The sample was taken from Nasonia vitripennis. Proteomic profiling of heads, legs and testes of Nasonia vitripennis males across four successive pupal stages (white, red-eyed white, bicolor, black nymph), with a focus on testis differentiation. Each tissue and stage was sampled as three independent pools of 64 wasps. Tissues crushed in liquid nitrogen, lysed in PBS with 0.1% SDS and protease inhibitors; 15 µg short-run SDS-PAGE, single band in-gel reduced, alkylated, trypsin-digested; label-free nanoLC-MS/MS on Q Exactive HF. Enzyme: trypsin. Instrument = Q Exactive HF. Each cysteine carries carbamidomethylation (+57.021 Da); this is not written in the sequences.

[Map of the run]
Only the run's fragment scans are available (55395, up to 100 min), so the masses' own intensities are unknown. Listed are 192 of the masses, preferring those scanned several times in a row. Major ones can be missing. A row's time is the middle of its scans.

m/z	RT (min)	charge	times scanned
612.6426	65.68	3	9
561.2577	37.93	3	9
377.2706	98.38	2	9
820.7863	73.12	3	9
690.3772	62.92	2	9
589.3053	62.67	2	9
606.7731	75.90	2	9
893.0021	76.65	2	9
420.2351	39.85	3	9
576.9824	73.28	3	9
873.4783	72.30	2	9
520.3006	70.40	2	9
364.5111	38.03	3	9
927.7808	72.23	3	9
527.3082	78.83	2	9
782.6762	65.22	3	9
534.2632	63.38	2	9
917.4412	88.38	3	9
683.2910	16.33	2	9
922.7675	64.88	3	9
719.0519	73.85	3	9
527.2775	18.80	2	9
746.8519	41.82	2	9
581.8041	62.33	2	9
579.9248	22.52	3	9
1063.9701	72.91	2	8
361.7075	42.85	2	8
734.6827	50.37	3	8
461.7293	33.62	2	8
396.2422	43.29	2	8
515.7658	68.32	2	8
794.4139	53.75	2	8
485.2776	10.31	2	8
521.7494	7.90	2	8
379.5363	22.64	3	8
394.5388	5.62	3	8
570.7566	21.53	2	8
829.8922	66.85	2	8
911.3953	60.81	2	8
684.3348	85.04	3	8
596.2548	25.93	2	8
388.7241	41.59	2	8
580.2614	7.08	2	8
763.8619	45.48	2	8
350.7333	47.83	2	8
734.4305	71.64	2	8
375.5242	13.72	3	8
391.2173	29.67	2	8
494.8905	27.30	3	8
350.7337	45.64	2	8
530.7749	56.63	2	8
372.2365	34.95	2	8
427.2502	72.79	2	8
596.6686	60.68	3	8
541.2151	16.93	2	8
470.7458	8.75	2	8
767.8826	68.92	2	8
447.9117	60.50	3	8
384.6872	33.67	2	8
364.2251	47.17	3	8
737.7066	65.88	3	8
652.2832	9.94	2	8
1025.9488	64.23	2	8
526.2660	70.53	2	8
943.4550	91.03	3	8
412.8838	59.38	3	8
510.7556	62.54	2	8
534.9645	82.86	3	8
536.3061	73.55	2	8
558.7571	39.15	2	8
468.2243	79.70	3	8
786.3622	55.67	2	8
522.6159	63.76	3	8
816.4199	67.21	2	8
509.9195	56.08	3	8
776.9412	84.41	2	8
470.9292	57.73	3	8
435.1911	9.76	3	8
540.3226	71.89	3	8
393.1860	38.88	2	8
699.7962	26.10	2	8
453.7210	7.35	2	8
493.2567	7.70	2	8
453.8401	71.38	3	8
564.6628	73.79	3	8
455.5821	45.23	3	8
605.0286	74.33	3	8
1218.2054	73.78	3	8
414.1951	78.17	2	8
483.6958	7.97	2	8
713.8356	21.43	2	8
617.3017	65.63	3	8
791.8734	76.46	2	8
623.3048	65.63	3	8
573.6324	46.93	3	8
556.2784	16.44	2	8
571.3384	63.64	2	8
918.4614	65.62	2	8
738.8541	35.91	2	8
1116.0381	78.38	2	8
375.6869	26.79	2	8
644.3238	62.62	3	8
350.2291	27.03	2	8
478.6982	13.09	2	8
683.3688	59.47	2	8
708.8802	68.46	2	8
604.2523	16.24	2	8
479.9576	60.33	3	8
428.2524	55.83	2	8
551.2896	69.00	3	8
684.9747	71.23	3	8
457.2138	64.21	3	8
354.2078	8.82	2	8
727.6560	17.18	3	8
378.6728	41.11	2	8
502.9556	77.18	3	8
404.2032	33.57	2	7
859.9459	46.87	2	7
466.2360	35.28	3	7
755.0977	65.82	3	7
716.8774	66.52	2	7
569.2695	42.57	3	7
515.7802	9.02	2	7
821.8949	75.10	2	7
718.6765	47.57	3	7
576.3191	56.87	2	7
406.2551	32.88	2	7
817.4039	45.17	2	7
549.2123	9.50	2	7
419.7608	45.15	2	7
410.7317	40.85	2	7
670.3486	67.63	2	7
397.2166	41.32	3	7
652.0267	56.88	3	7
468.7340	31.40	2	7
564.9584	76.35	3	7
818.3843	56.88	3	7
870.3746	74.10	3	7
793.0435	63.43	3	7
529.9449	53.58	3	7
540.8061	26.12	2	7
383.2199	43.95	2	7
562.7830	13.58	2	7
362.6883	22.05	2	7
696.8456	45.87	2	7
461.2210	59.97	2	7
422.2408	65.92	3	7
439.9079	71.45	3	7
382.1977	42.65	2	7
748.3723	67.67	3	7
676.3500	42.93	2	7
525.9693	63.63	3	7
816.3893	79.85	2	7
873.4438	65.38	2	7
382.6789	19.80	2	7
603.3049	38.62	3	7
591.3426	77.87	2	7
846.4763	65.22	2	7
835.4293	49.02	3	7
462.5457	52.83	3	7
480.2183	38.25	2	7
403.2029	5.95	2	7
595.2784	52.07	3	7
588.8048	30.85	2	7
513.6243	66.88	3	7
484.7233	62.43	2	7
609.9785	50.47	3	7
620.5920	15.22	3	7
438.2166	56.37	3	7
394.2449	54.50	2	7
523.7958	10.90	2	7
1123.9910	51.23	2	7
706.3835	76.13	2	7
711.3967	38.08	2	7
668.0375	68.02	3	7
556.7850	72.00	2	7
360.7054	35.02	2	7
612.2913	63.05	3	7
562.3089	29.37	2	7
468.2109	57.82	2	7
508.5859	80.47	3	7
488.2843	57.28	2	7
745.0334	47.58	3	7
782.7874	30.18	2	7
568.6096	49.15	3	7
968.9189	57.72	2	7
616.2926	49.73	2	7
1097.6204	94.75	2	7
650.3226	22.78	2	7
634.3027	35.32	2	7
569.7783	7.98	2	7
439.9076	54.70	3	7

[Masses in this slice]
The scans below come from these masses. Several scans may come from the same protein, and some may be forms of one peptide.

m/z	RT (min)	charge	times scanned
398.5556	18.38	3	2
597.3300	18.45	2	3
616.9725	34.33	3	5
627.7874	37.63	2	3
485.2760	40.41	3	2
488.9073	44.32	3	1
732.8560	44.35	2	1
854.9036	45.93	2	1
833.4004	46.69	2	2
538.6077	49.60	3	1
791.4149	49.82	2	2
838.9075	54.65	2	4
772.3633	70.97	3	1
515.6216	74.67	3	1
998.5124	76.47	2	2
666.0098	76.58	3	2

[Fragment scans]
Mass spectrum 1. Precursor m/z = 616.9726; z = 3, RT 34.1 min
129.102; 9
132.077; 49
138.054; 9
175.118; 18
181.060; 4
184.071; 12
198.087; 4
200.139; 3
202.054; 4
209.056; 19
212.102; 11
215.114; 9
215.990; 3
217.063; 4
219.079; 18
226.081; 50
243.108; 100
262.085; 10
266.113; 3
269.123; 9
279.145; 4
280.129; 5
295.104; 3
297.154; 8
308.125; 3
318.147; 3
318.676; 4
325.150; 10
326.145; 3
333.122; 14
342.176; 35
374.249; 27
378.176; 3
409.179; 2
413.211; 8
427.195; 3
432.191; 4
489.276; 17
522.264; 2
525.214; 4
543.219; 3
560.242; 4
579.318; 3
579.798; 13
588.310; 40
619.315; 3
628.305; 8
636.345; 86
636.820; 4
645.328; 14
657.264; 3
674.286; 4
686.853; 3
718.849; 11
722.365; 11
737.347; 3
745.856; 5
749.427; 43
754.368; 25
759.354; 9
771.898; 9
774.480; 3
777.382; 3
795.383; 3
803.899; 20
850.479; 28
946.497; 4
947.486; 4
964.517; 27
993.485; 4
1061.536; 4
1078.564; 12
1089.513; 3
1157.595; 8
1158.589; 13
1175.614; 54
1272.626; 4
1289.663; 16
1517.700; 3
Peak identities:
* 243.108 = b2+
* 636.345 = y5+
* 1175.614 = y10+
* 226.081 = b2-NH3+
* 749.427 = y6+
* 588.310 = y10++
* 342.176 = b3+
* 850.479 = y7+
* 964.517 = y8+
* 374.249 = y3+
* 754.368 = y13++
* 803.899 = y14++
* 175.118 = y1+
* 219.079 = internal AM[Oxidation]
* 489.276 = y4+
* 1289.663 = y11+
* 645.328 = y11++
* 333.122 = internal AM[Oxidation]N
* 1158.589 = y10-NH3+
* 579.798 = y10-NH3++
* 1078.564 = y9+
* 212.102 = internal NP
* 718.849 = y12++
* 722.365 = y13-CH4SO++
* 325.150 = b3-NH3+
* 262.085 = internal M[Oxidation]N
* 771.898 = y14-CH4SO++
* 215.114 = a2+
* 413.211 = b4+
* 1157.595 = y10-H2O+
* 745.856 = y13-NH3++
* 947.486 = y8-NH3+
* 1272.626 = y11-NH3+
* 674.286 = b6+
* 1061.536 = y9-NH3+
* 560.242 = b5+
* 432.191 = internal VAM[Oxidation]N
* 636.820 = y11-NH3++
* 318.676 = y5++
* 795.383 = y14-NH3++
* 427.195 = internal PNNT
* 200.139 = internal AK
* 657.264 = b6-NH3+
* 326.145 = internal NPN
* 543.219 = b5-NH3+
* 686.853 = y12-CH4SO++
* 619.315 = y5-NH3+
* 318.147 = internal VAM[Oxidation]
Sequence: NQVAM[Oxidation]NPNNTIFDAKR (confidence 99%)

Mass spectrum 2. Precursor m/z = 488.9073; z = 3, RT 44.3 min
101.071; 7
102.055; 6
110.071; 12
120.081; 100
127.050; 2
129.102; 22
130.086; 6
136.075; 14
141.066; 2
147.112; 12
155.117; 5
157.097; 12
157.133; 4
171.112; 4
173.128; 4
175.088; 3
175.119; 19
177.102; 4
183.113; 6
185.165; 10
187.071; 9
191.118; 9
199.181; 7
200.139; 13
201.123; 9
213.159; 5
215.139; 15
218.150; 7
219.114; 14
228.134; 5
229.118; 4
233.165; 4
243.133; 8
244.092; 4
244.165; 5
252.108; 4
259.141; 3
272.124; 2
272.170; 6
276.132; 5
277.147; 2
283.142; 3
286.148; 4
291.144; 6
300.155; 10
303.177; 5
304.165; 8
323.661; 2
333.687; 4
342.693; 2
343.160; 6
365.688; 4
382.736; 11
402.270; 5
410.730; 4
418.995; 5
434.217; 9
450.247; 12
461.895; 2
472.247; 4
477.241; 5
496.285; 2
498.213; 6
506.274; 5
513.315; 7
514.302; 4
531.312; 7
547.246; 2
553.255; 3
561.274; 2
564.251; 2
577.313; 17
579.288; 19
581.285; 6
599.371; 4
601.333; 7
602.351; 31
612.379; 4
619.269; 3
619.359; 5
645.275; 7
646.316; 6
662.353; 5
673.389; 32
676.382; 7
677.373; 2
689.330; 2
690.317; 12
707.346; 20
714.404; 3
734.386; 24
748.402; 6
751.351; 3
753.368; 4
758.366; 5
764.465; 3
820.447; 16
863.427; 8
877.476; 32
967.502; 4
Peak identities:
* 120.081 = F immonium
* 707.346 = y5+
* 579.288 = y4+
* 175.119 = y1+
* 219.114 = a2+
* 450.247 = y3+
* 690.317 = y5-NH3+
* 110.071 = H immonium
* 434.217 = b4-CH4SO+
* 645.275 = b5+
* 101.071 = Q immonium
* 183.113 = b2-CH4SO+
* 498.213 = b4+
* 581.285 = b5-CH4SO+
* 102.055 = E immonium
* 303.177 = y2+
* 758.366 = b6+
* 967.502 = y7+
* 286.148 = y2-NH3+
* 561.274 = y4-H2O+
* 689.330 = y5-H2O+
Sequence: M[Oxidation]VNHFIQEFQR (confidence 99%)

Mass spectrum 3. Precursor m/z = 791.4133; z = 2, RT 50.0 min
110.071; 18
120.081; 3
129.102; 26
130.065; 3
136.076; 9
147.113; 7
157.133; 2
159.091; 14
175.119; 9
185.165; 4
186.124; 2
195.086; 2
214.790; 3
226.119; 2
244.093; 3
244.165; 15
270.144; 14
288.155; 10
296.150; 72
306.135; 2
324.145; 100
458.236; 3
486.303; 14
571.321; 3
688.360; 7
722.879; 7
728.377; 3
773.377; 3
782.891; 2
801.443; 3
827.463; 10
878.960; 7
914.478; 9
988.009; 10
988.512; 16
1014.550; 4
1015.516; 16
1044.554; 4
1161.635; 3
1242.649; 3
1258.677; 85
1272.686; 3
Peak identities:
* 324.145 = b2+
* 1258.677 = y12+
* 296.150 = a2+
* 129.102 = y1-H2O+
* 110.071 = H immonium
* 244.165 = y2+
* 486.303 = y5+
* 159.091 = W immonium
* 722.879 = y13++
* 688.360 = y7+
* 147.113 = y1+
* 1014.550 = y10+
* 120.081 = F immonium
* 571.321 = internal PFNVI
* 1161.635 = y11+
* 801.443 = y8+
* 458.236 = internal PFNV
* 782.891 = parent-NH3++
* 306.135 = b2-H2O+
* 186.124 = internal GK
Sequence: HWPFNVISDGGKPK (confidence 99%)

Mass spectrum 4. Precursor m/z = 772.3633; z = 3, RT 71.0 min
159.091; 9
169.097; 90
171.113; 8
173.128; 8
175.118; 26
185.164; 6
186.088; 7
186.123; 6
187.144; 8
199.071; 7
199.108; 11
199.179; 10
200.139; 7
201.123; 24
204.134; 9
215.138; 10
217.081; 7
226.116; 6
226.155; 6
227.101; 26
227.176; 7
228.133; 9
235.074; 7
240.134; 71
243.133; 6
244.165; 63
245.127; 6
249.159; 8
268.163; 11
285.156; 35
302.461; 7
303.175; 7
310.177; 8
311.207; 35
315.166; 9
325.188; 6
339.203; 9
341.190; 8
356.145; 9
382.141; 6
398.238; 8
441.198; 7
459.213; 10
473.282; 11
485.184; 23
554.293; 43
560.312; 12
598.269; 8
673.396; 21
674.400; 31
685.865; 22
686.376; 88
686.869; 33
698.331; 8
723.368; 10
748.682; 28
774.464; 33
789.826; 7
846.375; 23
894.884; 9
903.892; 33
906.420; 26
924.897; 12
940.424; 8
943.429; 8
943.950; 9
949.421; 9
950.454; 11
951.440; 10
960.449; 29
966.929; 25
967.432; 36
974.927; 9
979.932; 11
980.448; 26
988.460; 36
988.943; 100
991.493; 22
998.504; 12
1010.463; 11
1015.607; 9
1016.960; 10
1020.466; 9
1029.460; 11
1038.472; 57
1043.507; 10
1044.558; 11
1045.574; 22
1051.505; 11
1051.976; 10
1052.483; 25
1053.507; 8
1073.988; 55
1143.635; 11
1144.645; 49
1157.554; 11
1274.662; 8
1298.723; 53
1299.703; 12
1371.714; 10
Peak identities: -
Sequence: no reliable match

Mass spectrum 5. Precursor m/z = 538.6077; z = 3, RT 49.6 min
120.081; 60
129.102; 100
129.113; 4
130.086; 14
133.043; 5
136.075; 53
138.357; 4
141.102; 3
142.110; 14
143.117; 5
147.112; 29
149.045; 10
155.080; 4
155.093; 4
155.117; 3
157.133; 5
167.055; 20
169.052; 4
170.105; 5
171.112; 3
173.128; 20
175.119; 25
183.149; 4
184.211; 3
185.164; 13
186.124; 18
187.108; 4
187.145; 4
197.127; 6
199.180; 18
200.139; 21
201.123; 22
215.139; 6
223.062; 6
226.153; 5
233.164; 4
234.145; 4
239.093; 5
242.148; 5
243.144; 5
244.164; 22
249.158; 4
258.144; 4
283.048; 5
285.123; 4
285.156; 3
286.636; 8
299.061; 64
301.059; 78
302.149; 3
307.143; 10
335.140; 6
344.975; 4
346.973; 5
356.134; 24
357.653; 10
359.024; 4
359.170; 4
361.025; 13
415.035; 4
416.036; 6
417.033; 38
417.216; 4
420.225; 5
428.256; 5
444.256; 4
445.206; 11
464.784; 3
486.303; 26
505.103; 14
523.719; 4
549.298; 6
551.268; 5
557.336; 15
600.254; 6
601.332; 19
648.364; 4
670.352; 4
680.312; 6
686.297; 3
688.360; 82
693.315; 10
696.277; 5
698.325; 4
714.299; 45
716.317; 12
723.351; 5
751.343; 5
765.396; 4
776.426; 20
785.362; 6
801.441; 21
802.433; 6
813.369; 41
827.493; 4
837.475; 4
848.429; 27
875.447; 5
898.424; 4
Compared with scan 3, the neutral mass is about 31.99 Da heavier. The peaks in common include scan 3's y1+, y2+, y5+, y7+ and y8+. Moved by the same mass: scan 3's b2+ to 356.134.
Peak identities:
* 129.102 = y1-H2O+
* 688.360 = y7+
* 120.081 = F immonium
* 714.299 = b5+
* 813.369 = b6+
* 147.112 = y1+
* 486.303 = y5+
* 356.134 = b2+
* 244.164 = y2+
* 801.441 = y8+
* 601.332 = y6+
* 130.086 = y1-NH3+
* 357.653 = b5++
* 600.254 = b4+
* 243.144 = internal GGK
* 226.153 = y2-H2O+
* 670.352 = y7-H2O+
* 359.170 = internal PFN
Sequence: HW[Dioxidation]PFNVISDGGKPK (confidence 90%)

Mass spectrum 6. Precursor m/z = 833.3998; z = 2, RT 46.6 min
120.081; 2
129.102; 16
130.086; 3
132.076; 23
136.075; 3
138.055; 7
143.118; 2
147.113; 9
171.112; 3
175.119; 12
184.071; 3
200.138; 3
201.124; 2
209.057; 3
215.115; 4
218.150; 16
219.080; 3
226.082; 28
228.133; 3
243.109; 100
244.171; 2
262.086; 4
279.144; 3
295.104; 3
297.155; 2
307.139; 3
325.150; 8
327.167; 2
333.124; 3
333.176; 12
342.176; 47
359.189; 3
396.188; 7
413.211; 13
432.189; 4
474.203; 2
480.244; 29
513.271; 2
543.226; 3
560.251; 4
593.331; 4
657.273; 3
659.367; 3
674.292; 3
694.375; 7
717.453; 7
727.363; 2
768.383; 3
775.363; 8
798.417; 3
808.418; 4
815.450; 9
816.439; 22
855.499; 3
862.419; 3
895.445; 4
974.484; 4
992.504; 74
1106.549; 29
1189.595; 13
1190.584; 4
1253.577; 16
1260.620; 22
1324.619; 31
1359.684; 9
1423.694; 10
Peak identities:
* 243.109 = b2+
* 992.504 = y9+
* 342.176 = b3+
* 1324.619 = y12+
* 1106.549 = y10+
* 480.244 = y4+
* 226.082 = b2-NH3+
* 1260.620 = y12-CH4SO+
* 218.150 = y2+
* 129.102 = y1-H2O+
* 1253.577 = y11+
* 413.211 = b4+
* 333.176 = y3+
* 1423.694 = y13+
* 147.113 = y1+
* 1359.684 = y13-CH4SO+
* 325.150 = b3-NH3+
* 396.188 = b4-NH3+
* 694.375 = y6+
* 432.189 = internal VAM[Oxidation]N
* 593.331 = y5+
* 895.445 = y8+
* 262.086 = internal M[Oxidation]N
* 215.115 = a2+
* 808.418 = y7+
* 560.251 = b5+
* 974.484 = y9-H2O+
* 333.124 = internal AM[Oxidation]N
* 228.133 = internal QV
* 543.226 = b5-NH3+
* 171.112 = internal VA
* 674.292 = b6+
* 200.138 = y2-H2O+
* 130.086 = y1-NH3+
* 219.080 = internal AM[Oxidation]
* 120.081 = F immonium
* 201.124 = y2-NH3+
* 143.118 = internal VA-CO
Sequence: NQVAM[Oxidation]NPSNTIFDAK (confidence 99%)

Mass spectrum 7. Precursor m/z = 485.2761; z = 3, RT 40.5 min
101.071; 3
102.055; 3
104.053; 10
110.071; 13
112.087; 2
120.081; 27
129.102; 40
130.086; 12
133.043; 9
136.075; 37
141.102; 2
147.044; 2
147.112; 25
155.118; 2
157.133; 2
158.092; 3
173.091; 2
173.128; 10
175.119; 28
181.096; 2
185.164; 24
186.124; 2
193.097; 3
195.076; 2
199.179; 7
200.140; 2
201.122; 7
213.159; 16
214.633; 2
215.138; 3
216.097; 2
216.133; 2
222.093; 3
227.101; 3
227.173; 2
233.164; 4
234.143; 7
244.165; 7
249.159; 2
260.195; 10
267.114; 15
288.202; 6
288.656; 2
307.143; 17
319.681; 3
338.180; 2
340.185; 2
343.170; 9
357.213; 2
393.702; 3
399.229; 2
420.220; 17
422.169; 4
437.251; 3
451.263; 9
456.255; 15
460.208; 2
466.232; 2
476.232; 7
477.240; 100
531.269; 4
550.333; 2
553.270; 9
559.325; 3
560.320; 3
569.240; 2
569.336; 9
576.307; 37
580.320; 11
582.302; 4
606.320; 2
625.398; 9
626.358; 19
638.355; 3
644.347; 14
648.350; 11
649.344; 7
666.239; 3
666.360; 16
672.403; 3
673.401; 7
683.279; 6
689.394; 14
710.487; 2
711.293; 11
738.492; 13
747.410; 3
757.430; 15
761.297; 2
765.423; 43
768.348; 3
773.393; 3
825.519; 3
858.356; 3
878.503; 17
Peak identities:
* 477.240 = y5+
* 765.423 = b7+
* 576.307 = y6+
* 175.119 = y1+
* 420.220 = y4+
* 878.503 = b8+
* 666.360 = b6+
* 689.394 = y7+
* 110.071 = H immonium
* 648.350 = b6-H2O+
* 451.263 = internal IHSI
* 553.270 = b5+
* 101.071 = Q immonium
* 158.092 = y1-NH3+
* 638.355 = a6+
* 747.410 = b7-H2O+
* 437.251 = internal HSIV
* 112.087 = R-NH3 immonium
* 288.656 = y6++
* 466.232 = b4+
* 460.208 = y5-NH3+
* 216.097 = b2+
* 338.180 = internal IHS
Sequence: SQIHSIVLVGGSTR (confidence 99%)

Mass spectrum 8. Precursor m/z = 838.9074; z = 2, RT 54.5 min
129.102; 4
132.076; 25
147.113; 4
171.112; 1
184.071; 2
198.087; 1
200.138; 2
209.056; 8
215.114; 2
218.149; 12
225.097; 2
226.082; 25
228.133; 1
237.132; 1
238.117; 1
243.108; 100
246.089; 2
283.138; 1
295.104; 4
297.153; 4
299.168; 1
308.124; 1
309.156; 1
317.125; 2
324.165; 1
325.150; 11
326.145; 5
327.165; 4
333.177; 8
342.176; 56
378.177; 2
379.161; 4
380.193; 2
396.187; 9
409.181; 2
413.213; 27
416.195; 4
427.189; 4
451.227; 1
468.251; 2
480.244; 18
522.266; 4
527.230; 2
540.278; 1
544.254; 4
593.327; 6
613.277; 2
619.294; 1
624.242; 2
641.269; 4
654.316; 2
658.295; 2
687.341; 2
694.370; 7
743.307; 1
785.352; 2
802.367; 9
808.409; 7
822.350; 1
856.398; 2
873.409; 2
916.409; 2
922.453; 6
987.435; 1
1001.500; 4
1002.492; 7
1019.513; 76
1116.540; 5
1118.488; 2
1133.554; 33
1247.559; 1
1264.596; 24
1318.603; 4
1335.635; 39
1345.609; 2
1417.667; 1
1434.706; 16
Against scan 1, this peptide measures about 172.10 Da lighter. Shared peaks include scan 1's b2+, b3+ and b4+.
Peak identities:
* 243.108 = b2+
* 1019.513 = y9+
* 342.176 = b3+
* 1335.635 = y12+
* 1133.554 = y10+
* 413.213 = b4+
* 226.082 = b2-NH3+
* 1264.596 = y11+
* 480.244 = y4+
* 1434.706 = y13+
* 218.149 = y2+
* 325.150 = b3-NH3+
* 396.187 = b4-NH3+
* 333.177 = y3+
* 694.370 = y6+
* 1002.492 = y9-NH3+
* 593.327 = y5+
* 922.453 = y8+
* 326.145 = internal NPN
* 1001.500 = y9-H2O+
* 1318.603 = y12-NH3+
* 147.113 = y1+
* 544.254 = b5+
* 641.269 = b6-NH3+
* 129.102 = y1-H2O+
* 416.195 = internal VAMN
* 200.138 = y2-H2O+
* 658.295 = b6+
* 225.097 = b2-H2O+
* 687.341 = internal PNNTIF
* 246.089 = internal MN
* 317.125 = internal AMN
* 215.114 = a2+
* 527.230 = b5-NH3+
* 1417.667 = y13-NH3+
* 171.112 = internal VA
* 1247.559 = y11-NH3+
* 324.165 = b3-H2O+
* 540.278 = internal PNNTI
* 228.133 = internal QV
Sequence: NQVAMNPNNTIFDAK (confidence 99%)

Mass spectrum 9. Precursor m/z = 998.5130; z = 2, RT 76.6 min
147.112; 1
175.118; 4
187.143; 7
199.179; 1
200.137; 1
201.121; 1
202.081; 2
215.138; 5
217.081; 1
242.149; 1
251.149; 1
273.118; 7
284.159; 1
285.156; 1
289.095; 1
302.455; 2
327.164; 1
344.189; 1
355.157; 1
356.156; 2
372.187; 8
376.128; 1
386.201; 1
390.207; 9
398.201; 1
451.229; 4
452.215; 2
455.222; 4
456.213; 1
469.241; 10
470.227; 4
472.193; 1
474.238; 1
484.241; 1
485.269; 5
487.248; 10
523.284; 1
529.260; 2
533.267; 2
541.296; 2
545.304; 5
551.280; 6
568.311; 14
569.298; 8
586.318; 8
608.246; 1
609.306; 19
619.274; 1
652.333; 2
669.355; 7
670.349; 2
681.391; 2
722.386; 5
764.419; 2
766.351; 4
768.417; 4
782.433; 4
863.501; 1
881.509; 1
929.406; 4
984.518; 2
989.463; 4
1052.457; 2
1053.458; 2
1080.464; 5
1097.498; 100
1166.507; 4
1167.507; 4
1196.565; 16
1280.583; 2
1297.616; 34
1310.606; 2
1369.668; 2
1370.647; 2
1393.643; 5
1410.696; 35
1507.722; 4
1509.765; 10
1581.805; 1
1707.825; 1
Peak identities:
* 1097.498 = y9+
* 1410.696 = y12+
* 1297.616 = y11+
* 1196.565 = y10+
* 568.311 = b6-H2O+
* 1509.765 = y13+
* 469.241 = b5-H2O+
* 487.248 = b5+
* 390.207 = y3+
* 569.298 = b6-NH3+
* 372.187 = internal SNAV
* 586.318 = b6+
* 273.118 = internal SNA
* 187.143 = a2+
* 215.138 = b2+
* 1080.464 = y9-NH3+
* 470.227 = b5-NH3+
* 766.351 = y6+
* 782.433 = b8-H2O+
* 175.118 = y1+
* 929.406 = y7+
* 202.081 = internal SN
* 681.391 = b7-H2O+
* 1280.583 = y11-NH3+
* 285.156 = internal NAV
* 881.509 = b9-H2O+
* 284.159 = b3-H2O+
* 398.201 = b4-H2O+
* 201.121 = internal IS
* 619.274 = y5+
* 386.201 = internal ISNA
Sequence: TISNAVITVPAYFNDSQR (confidence 99%)
Apparently also in the isolation window: SEIQAVEQQYVIPAM[Oxidation]FK [z=2] - y1+ 147.112, b2+ 217.081, b5+ 529.260, y5+ 609.306, y6+ 722.386, y8+ 984.518

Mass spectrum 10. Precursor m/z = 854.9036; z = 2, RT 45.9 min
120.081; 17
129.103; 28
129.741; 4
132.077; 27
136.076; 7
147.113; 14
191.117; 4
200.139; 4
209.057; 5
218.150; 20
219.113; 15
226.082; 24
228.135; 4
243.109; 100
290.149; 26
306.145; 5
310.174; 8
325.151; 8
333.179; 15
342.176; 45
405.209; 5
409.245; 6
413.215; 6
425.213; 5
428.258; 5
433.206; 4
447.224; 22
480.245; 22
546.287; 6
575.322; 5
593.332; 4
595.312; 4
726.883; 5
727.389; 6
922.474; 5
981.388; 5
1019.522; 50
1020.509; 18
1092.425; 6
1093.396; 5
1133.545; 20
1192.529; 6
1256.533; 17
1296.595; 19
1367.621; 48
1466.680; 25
Relative to scan 8, the neutral mass is about 31.99 Da heavier. The peaks in common include scan 8's y1+, y2+, y3+, y4+, y5+, y8+, y9+ and y10+. Moved by the same mass: that scan's y11+ to 1296.595, y12+ to 1367.621, y13+ to 1466.680.
Peak identities:
* 243.109 = b2+
* 1019.522 = y9+
* 1367.621 = y12+
* 342.176 = b3+
* 129.103 = y1-H2O+
* 1466.680 = y13+
* 226.082 = b2-NH3+
* 480.245 = y4+
* 447.224 = internal IFDA
* 218.150 = y2+
* 1133.545 = y10+
* 1296.595 = y11+
* 120.081 = F immonium
* 333.179 = y3+
* 147.113 = y1+
* 325.151 = b3-NH3+
* 413.215 = b4+
* 922.474 = y8+
* 575.322 = y5-H2O+
* 228.135 = internal QV
* 593.332 = y5+
* 200.139 = y2-H2O+
Sequence: NQVAM[Dioxidation]NPNNTIFDAK (confidence 90%)

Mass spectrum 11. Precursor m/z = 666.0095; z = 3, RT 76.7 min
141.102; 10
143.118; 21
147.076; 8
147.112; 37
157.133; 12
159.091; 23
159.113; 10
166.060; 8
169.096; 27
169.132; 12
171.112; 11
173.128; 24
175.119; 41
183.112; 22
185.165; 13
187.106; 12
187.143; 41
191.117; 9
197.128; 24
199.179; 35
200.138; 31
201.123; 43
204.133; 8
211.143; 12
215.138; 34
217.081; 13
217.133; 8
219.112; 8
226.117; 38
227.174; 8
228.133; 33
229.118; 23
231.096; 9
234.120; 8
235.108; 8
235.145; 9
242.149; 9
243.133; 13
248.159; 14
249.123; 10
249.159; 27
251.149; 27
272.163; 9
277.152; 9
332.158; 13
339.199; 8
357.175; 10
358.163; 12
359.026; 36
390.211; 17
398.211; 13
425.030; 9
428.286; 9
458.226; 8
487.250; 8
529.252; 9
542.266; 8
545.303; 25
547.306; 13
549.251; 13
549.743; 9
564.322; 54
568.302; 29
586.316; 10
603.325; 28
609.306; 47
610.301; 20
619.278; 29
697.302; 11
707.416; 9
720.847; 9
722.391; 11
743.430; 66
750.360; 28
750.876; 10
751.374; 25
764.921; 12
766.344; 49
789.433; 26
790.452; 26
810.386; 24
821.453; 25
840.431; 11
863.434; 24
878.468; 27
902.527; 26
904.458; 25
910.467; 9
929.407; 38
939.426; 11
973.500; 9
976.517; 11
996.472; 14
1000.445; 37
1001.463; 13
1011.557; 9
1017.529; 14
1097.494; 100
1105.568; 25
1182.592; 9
Same neutral mass as scan 9, in a different charge state and at about the same time. The peaks in common include that scan's b5+, b6+, y1+, y3+, y5+, y6+, y7+ and y9+.
Peak identities:
* 1097.494 = y9+
* 766.344 = y6+
* 187.143 = a2+
* 175.119 = y1+
* 929.407 = y7+
* 1000.445 = y8+
* 215.138 = b2+
* 619.278 = y5+
* 568.302 = b6-H2O+
* 197.128 = b2-H2O+
* 390.211 = y3+
* 549.251 = y9++
* 332.158 = internal PAY
* 586.316 = b6+
* 487.250 = b5+
Sequence: TISNAVITVPAYFNDSQR (confidence 99%)
Apparently also in the isolation window: SEIQAVEQQYVIPAM[Oxidation]FK [z=3] - y1+ 147.112, b2+ 217.081, b4+ 458.226, y5+ 609.306, y6+ 722.391, y7+ 821.453

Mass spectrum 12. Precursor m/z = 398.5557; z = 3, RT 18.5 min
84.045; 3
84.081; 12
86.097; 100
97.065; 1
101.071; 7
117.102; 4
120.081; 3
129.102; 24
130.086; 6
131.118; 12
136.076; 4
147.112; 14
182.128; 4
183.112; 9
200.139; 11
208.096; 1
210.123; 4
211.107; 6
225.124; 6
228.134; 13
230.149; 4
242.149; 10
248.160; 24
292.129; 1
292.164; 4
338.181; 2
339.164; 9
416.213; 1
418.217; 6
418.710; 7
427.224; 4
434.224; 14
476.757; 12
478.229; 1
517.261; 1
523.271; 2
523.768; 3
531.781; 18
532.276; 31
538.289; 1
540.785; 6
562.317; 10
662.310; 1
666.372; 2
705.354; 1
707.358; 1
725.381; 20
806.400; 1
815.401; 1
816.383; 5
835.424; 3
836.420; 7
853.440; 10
Peak identities:
* 86.097 = L/I immonium
* 532.276 = y9-NH3++
* 129.102 = y1-H2O+
* 248.160 = y2+
* 725.381 = y6+
* 531.781 = y9-H2O++
* 434.224 = y4+
* 147.112 = y1+
* 228.134 = internal QV
* 476.757 = y8++
* 84.081 = K-NH3 immonium
* 200.139 = internal QV-CO
* 853.440 = y7+
* 562.317 = y5+
* 242.149 = b2+
* 101.071 = Q immonium
* 836.420 = y7-NH3+
* 418.710 = y7-NH3++
* 130.086 = y1-NH3+
* 225.124 = b2-NH3+
* 540.785 = y9++
* 418.217 = y7-H2O++
* 230.149 = y2-H2O+
* 292.164 = internal YK
* 136.076 = Y immonium
* 427.224 = y7++
* 84.045 = E-H2O immonium
* 835.424 = y7-H2O+
* 478.229 = internal YKGE
* 416.213 = y4-H2O+
* 292.129 = internal QY
Sequence: IQVQYKGETK (confidence 99%)

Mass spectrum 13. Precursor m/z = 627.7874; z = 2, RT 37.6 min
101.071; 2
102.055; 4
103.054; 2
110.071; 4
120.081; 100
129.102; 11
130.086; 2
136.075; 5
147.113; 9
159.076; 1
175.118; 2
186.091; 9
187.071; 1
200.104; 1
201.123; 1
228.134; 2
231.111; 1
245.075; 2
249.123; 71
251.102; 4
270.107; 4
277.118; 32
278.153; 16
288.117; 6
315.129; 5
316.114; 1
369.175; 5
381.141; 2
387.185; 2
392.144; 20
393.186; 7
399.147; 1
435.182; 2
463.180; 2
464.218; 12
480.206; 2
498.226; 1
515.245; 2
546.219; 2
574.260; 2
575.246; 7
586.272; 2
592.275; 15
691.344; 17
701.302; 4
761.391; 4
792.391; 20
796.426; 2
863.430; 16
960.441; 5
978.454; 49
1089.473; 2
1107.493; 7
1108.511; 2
Peak identities:
* 120.081 = F immonium
* 249.123 = a2+
* 978.454 = y9+
* 277.118 = b2+
* 392.144 = b3+
* 792.391 = y7+
* 691.344 = y6+
* 863.430 = y8+
* 278.153 = y2+
* 592.275 = y5+
* 464.218 = y4+
* 129.102 = y1-H2O+
* 147.113 = y1+
* 1107.493 = y10+
* 575.246 = y5-NH3+
* 288.117 = internal DAT
* 315.129 = internal QAD
* 960.441 = y9-H2O+
* 102.055 = E immonium
* 270.107 = internal DAT-H2O
* 574.260 = y5-H2O+
* 463.180 = b4+
* 130.086 = y1-NH3+
* 245.075 = internal ED
* 387.185 = internal DATV
* 546.219 = b5-H2O+
* 101.071 = Q immonium
* 228.134 = internal VQ
* 201.123 = internal TV
* 159.076 = internal DA-CO
* 316.114 = internal EDA
* 187.071 = internal DA
* 200.104 = internal QA
Sequence: FEDATVQADMK (confidence 99%)

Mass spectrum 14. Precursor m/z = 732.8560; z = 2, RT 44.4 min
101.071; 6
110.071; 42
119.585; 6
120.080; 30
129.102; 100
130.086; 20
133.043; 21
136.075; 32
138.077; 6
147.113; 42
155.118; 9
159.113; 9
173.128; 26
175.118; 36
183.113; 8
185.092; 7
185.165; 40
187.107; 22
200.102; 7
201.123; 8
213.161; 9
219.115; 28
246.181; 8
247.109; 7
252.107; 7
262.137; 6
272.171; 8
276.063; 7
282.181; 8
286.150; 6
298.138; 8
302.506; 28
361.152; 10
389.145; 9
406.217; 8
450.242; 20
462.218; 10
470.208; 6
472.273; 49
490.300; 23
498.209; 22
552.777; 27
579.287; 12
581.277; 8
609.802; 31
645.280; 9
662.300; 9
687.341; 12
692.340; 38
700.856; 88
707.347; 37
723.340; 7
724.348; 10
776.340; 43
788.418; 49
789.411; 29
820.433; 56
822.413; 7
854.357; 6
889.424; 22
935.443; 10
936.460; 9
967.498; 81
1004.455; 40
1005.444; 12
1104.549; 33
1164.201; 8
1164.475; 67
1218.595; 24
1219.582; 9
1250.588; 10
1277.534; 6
Same neutral mass as scan 2, at another charge and at about the same time. Shared peaks include scan 2's b4+, b5+, y1+, y3+, y4+, y5+ and y7+.
Peak identities:
* 700.856 = parent-CH4SO++
* 967.498 = y7+
* 820.433 = y6+
* 110.071 = H immonium
* 707.347 = y5+
* 175.118 = y1+
* 1104.549 = y8+
* 609.802 = y9++
* 120.080 = F immonium
* 219.115 = a2+
* 552.777 = y8++
* 1218.595 = y9+
* 498.209 = b4+
* 450.242 = y3+
* 579.287 = y4+
* 724.348 = parent-NH3++
* 361.152 = b3+
* 645.280 = b5+
* 183.113 = b2-CH4SO+
* 581.277 = b5-CH4SO+
* 247.109 = b2+
* 286.150 = y2-NH3+
* 101.071 = Q immonium
Sequence: M[Oxidation]VNHFIQEFQR (confidence 99%)

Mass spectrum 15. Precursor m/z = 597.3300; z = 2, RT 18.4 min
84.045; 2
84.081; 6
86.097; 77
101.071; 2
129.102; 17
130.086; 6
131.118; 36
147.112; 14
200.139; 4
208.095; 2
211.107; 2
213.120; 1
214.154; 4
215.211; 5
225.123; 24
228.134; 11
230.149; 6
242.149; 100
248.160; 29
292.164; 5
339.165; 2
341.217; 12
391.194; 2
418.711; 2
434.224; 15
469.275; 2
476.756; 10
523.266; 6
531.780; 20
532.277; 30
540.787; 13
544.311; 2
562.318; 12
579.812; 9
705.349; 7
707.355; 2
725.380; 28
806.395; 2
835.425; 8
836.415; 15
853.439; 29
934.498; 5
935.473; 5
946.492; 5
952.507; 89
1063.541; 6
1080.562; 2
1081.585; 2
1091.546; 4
The same neutral mass as scan 12, in a different charge state and at about the same time. Shared peaks include that scan's y1+, y2+, y4+, y5+, y6+, y7+, y8++ and y9++.
Peak identities:
* 242.149 = b2+
* 952.507 = y8+
* 86.097 = L/I immonium
* 532.277 = y9-NH3++
* 248.160 = y2+
* 853.439 = y7+
* 725.380 = y6+
* 225.123 = b2-NH3+
* 531.780 = y9-H2O++
* 129.102 = y1-H2O+
* 836.415 = y7-NH3+
* 434.224 = y4+
* 147.112 = y1+
* 540.787 = y9++
* 341.217 = b3+
* 562.318 = y5+
* 228.134 = internal QV
* 476.756 = y8++
* 835.425 = y7-H2O+
* 84.081 = K-NH3 immonium
* 230.149 = y2-H2O+
* 130.086 = y1-NH3+
* 1063.541 = y9-NH3+
* 935.473 = y8-NH3+
* 946.492 = b8+
* 292.164 = internal YK
* 934.498 = y8-H2O+
* 200.139 = internal QV-CO
* 214.154 = a2+
* 469.275 = b4+
* 101.071 = Q immonium
* 1080.562 = y9+
* 391.194 = internal VQY
* 84.045 = E-H2O immonium
* 544.311 = y5-H2O+
* 418.711 = y7-NH3++
Sequence: IQVQYKGETK (confidence 99%)

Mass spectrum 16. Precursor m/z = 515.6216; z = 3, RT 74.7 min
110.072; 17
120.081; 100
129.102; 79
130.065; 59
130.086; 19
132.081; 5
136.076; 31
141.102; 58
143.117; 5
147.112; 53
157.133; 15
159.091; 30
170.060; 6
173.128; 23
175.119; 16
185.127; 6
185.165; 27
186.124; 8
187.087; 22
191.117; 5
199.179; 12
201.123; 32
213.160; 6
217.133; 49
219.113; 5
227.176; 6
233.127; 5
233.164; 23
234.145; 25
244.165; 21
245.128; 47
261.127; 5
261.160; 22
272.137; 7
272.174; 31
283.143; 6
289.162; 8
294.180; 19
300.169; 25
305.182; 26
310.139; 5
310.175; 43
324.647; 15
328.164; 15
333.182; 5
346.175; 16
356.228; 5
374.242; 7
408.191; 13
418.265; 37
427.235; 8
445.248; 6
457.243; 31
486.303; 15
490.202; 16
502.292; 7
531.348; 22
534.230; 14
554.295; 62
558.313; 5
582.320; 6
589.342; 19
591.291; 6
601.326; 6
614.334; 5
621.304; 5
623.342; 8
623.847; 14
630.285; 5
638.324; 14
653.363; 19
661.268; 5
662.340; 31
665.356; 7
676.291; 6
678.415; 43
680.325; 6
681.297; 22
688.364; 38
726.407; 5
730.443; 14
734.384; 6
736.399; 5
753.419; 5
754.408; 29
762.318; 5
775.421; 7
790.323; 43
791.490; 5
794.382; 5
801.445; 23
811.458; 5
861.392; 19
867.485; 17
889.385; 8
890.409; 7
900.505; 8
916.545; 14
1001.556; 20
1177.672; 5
Peak identities:
* 120.081 = F immonium
* 129.102 = y1-H2O+
* 147.112 = y1+
* 688.364 = y7+
* 272.174 = a2+
* 159.091 = W immonium
* 300.169 = b2+
* 801.445 = y8+
* 244.165 = y2+
* 1001.556 = y10+
* 130.086 = y1-NH3+
* 346.175 = internal PFT
* 328.164 = internal PFT-H2O
* 486.303 = y5+
* 900.505 = y9+
* 623.342 = y12++
* 601.326 = y6+
* 726.407 = b6-H2O+
* 614.334 = y12-H2O++
Sequence: LWPFTVISDGGKPK (confidence 99%)
Apparently also in the isolation window: KLNPETALFIIASK [z=3] - y2+ 234.145, y3+ 305.182, b3+ 356.228, y4+ 418.265, y5+ 531.348, b5+ 582.320, y6+ 678.415, b7+ 754.408, b8+ 867.485

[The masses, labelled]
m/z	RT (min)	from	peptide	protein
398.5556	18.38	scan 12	IQVQYKGETK	Heat shock 70 kDa protein cognate 4 (A0A7M6UWG2)
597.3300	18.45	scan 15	IQVQYKGETK	Heat shock 70 kDa protein cognate 4 (A0A7M6UWG2)
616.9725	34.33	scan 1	NQVAM[Oxidation]NPNNTIFDAKR	Heat shock 70 kDa protein cognate 4 (A0A7M6UWG2)
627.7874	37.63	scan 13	FEDATVQADMK	Heat shock 70 kDa protein cognate 4 (A0A7M6UWG2)
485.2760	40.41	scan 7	SQIHSIVLVGGSTR	a variant or close relative of Heat shock 70 kDa protein cognate 4 (A0A7M6UWG2)
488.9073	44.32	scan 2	M[Oxidation]VNHFIQEFQR	a variant or close relative of Heat shock 70 kDa protein cognate 4 (A0A7M6UWG2)
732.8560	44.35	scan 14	M[Oxidation]VNHFIQEFQR	a variant or close relative of Heat shock 70 kDa protein cognate 4 (A0A7M6UWG2)
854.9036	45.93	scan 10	NQVAM[Dioxidation]NPNNTIFDAK	Heat shock 70 kDa protein cognate 4 (A0A7M6UWG2)
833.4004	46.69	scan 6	NQVAM[Oxidation]NPSNTIFDAK	a variant or close relative of Heat shock 70 kDa protein cognate 4 (A0A7M6UWG2)
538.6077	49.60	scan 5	HW[Dioxidation]PFNVISDGGKPK	Heat shock 70 kDa protein cognate 4 (A0A7M6UWG2)
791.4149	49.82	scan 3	HWPFNVISDGGKPK	Heat shock 70 kDa protein cognate 4 (A0A7M6UWG2)
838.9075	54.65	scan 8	NQVAMNPNNTIFDAK	Heat shock 70 kDa protein cognate 4 (A0A7M6UWG2)
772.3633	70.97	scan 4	no label	-
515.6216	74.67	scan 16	LWPFTVISDGGKPK	a variant or close relative of Heat shock 70 kDa protein cognate 4 (A0A7M6UWG2)
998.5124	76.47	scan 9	TISNAVITVPAYFNDSQR	a variant or close relative of Heat shock 70 kDa protein cognate 4 (A0A7M6UWG2)
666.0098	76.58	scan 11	TISNAVITVPAYFNDSQR	a variant or close relative of Heat shock 70 kDa protein cognate 4 (A0A7M6UWG2)

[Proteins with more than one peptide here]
- Scans 1, 2, 3, 5, 6, 7, 8, 9, 10, 11, 12, 13, 14, 15 and 16: 10 peptides of Heat shock 70 kDa protein cognate 4 (100114493, A0A7M6UWG2) or of its close relatives.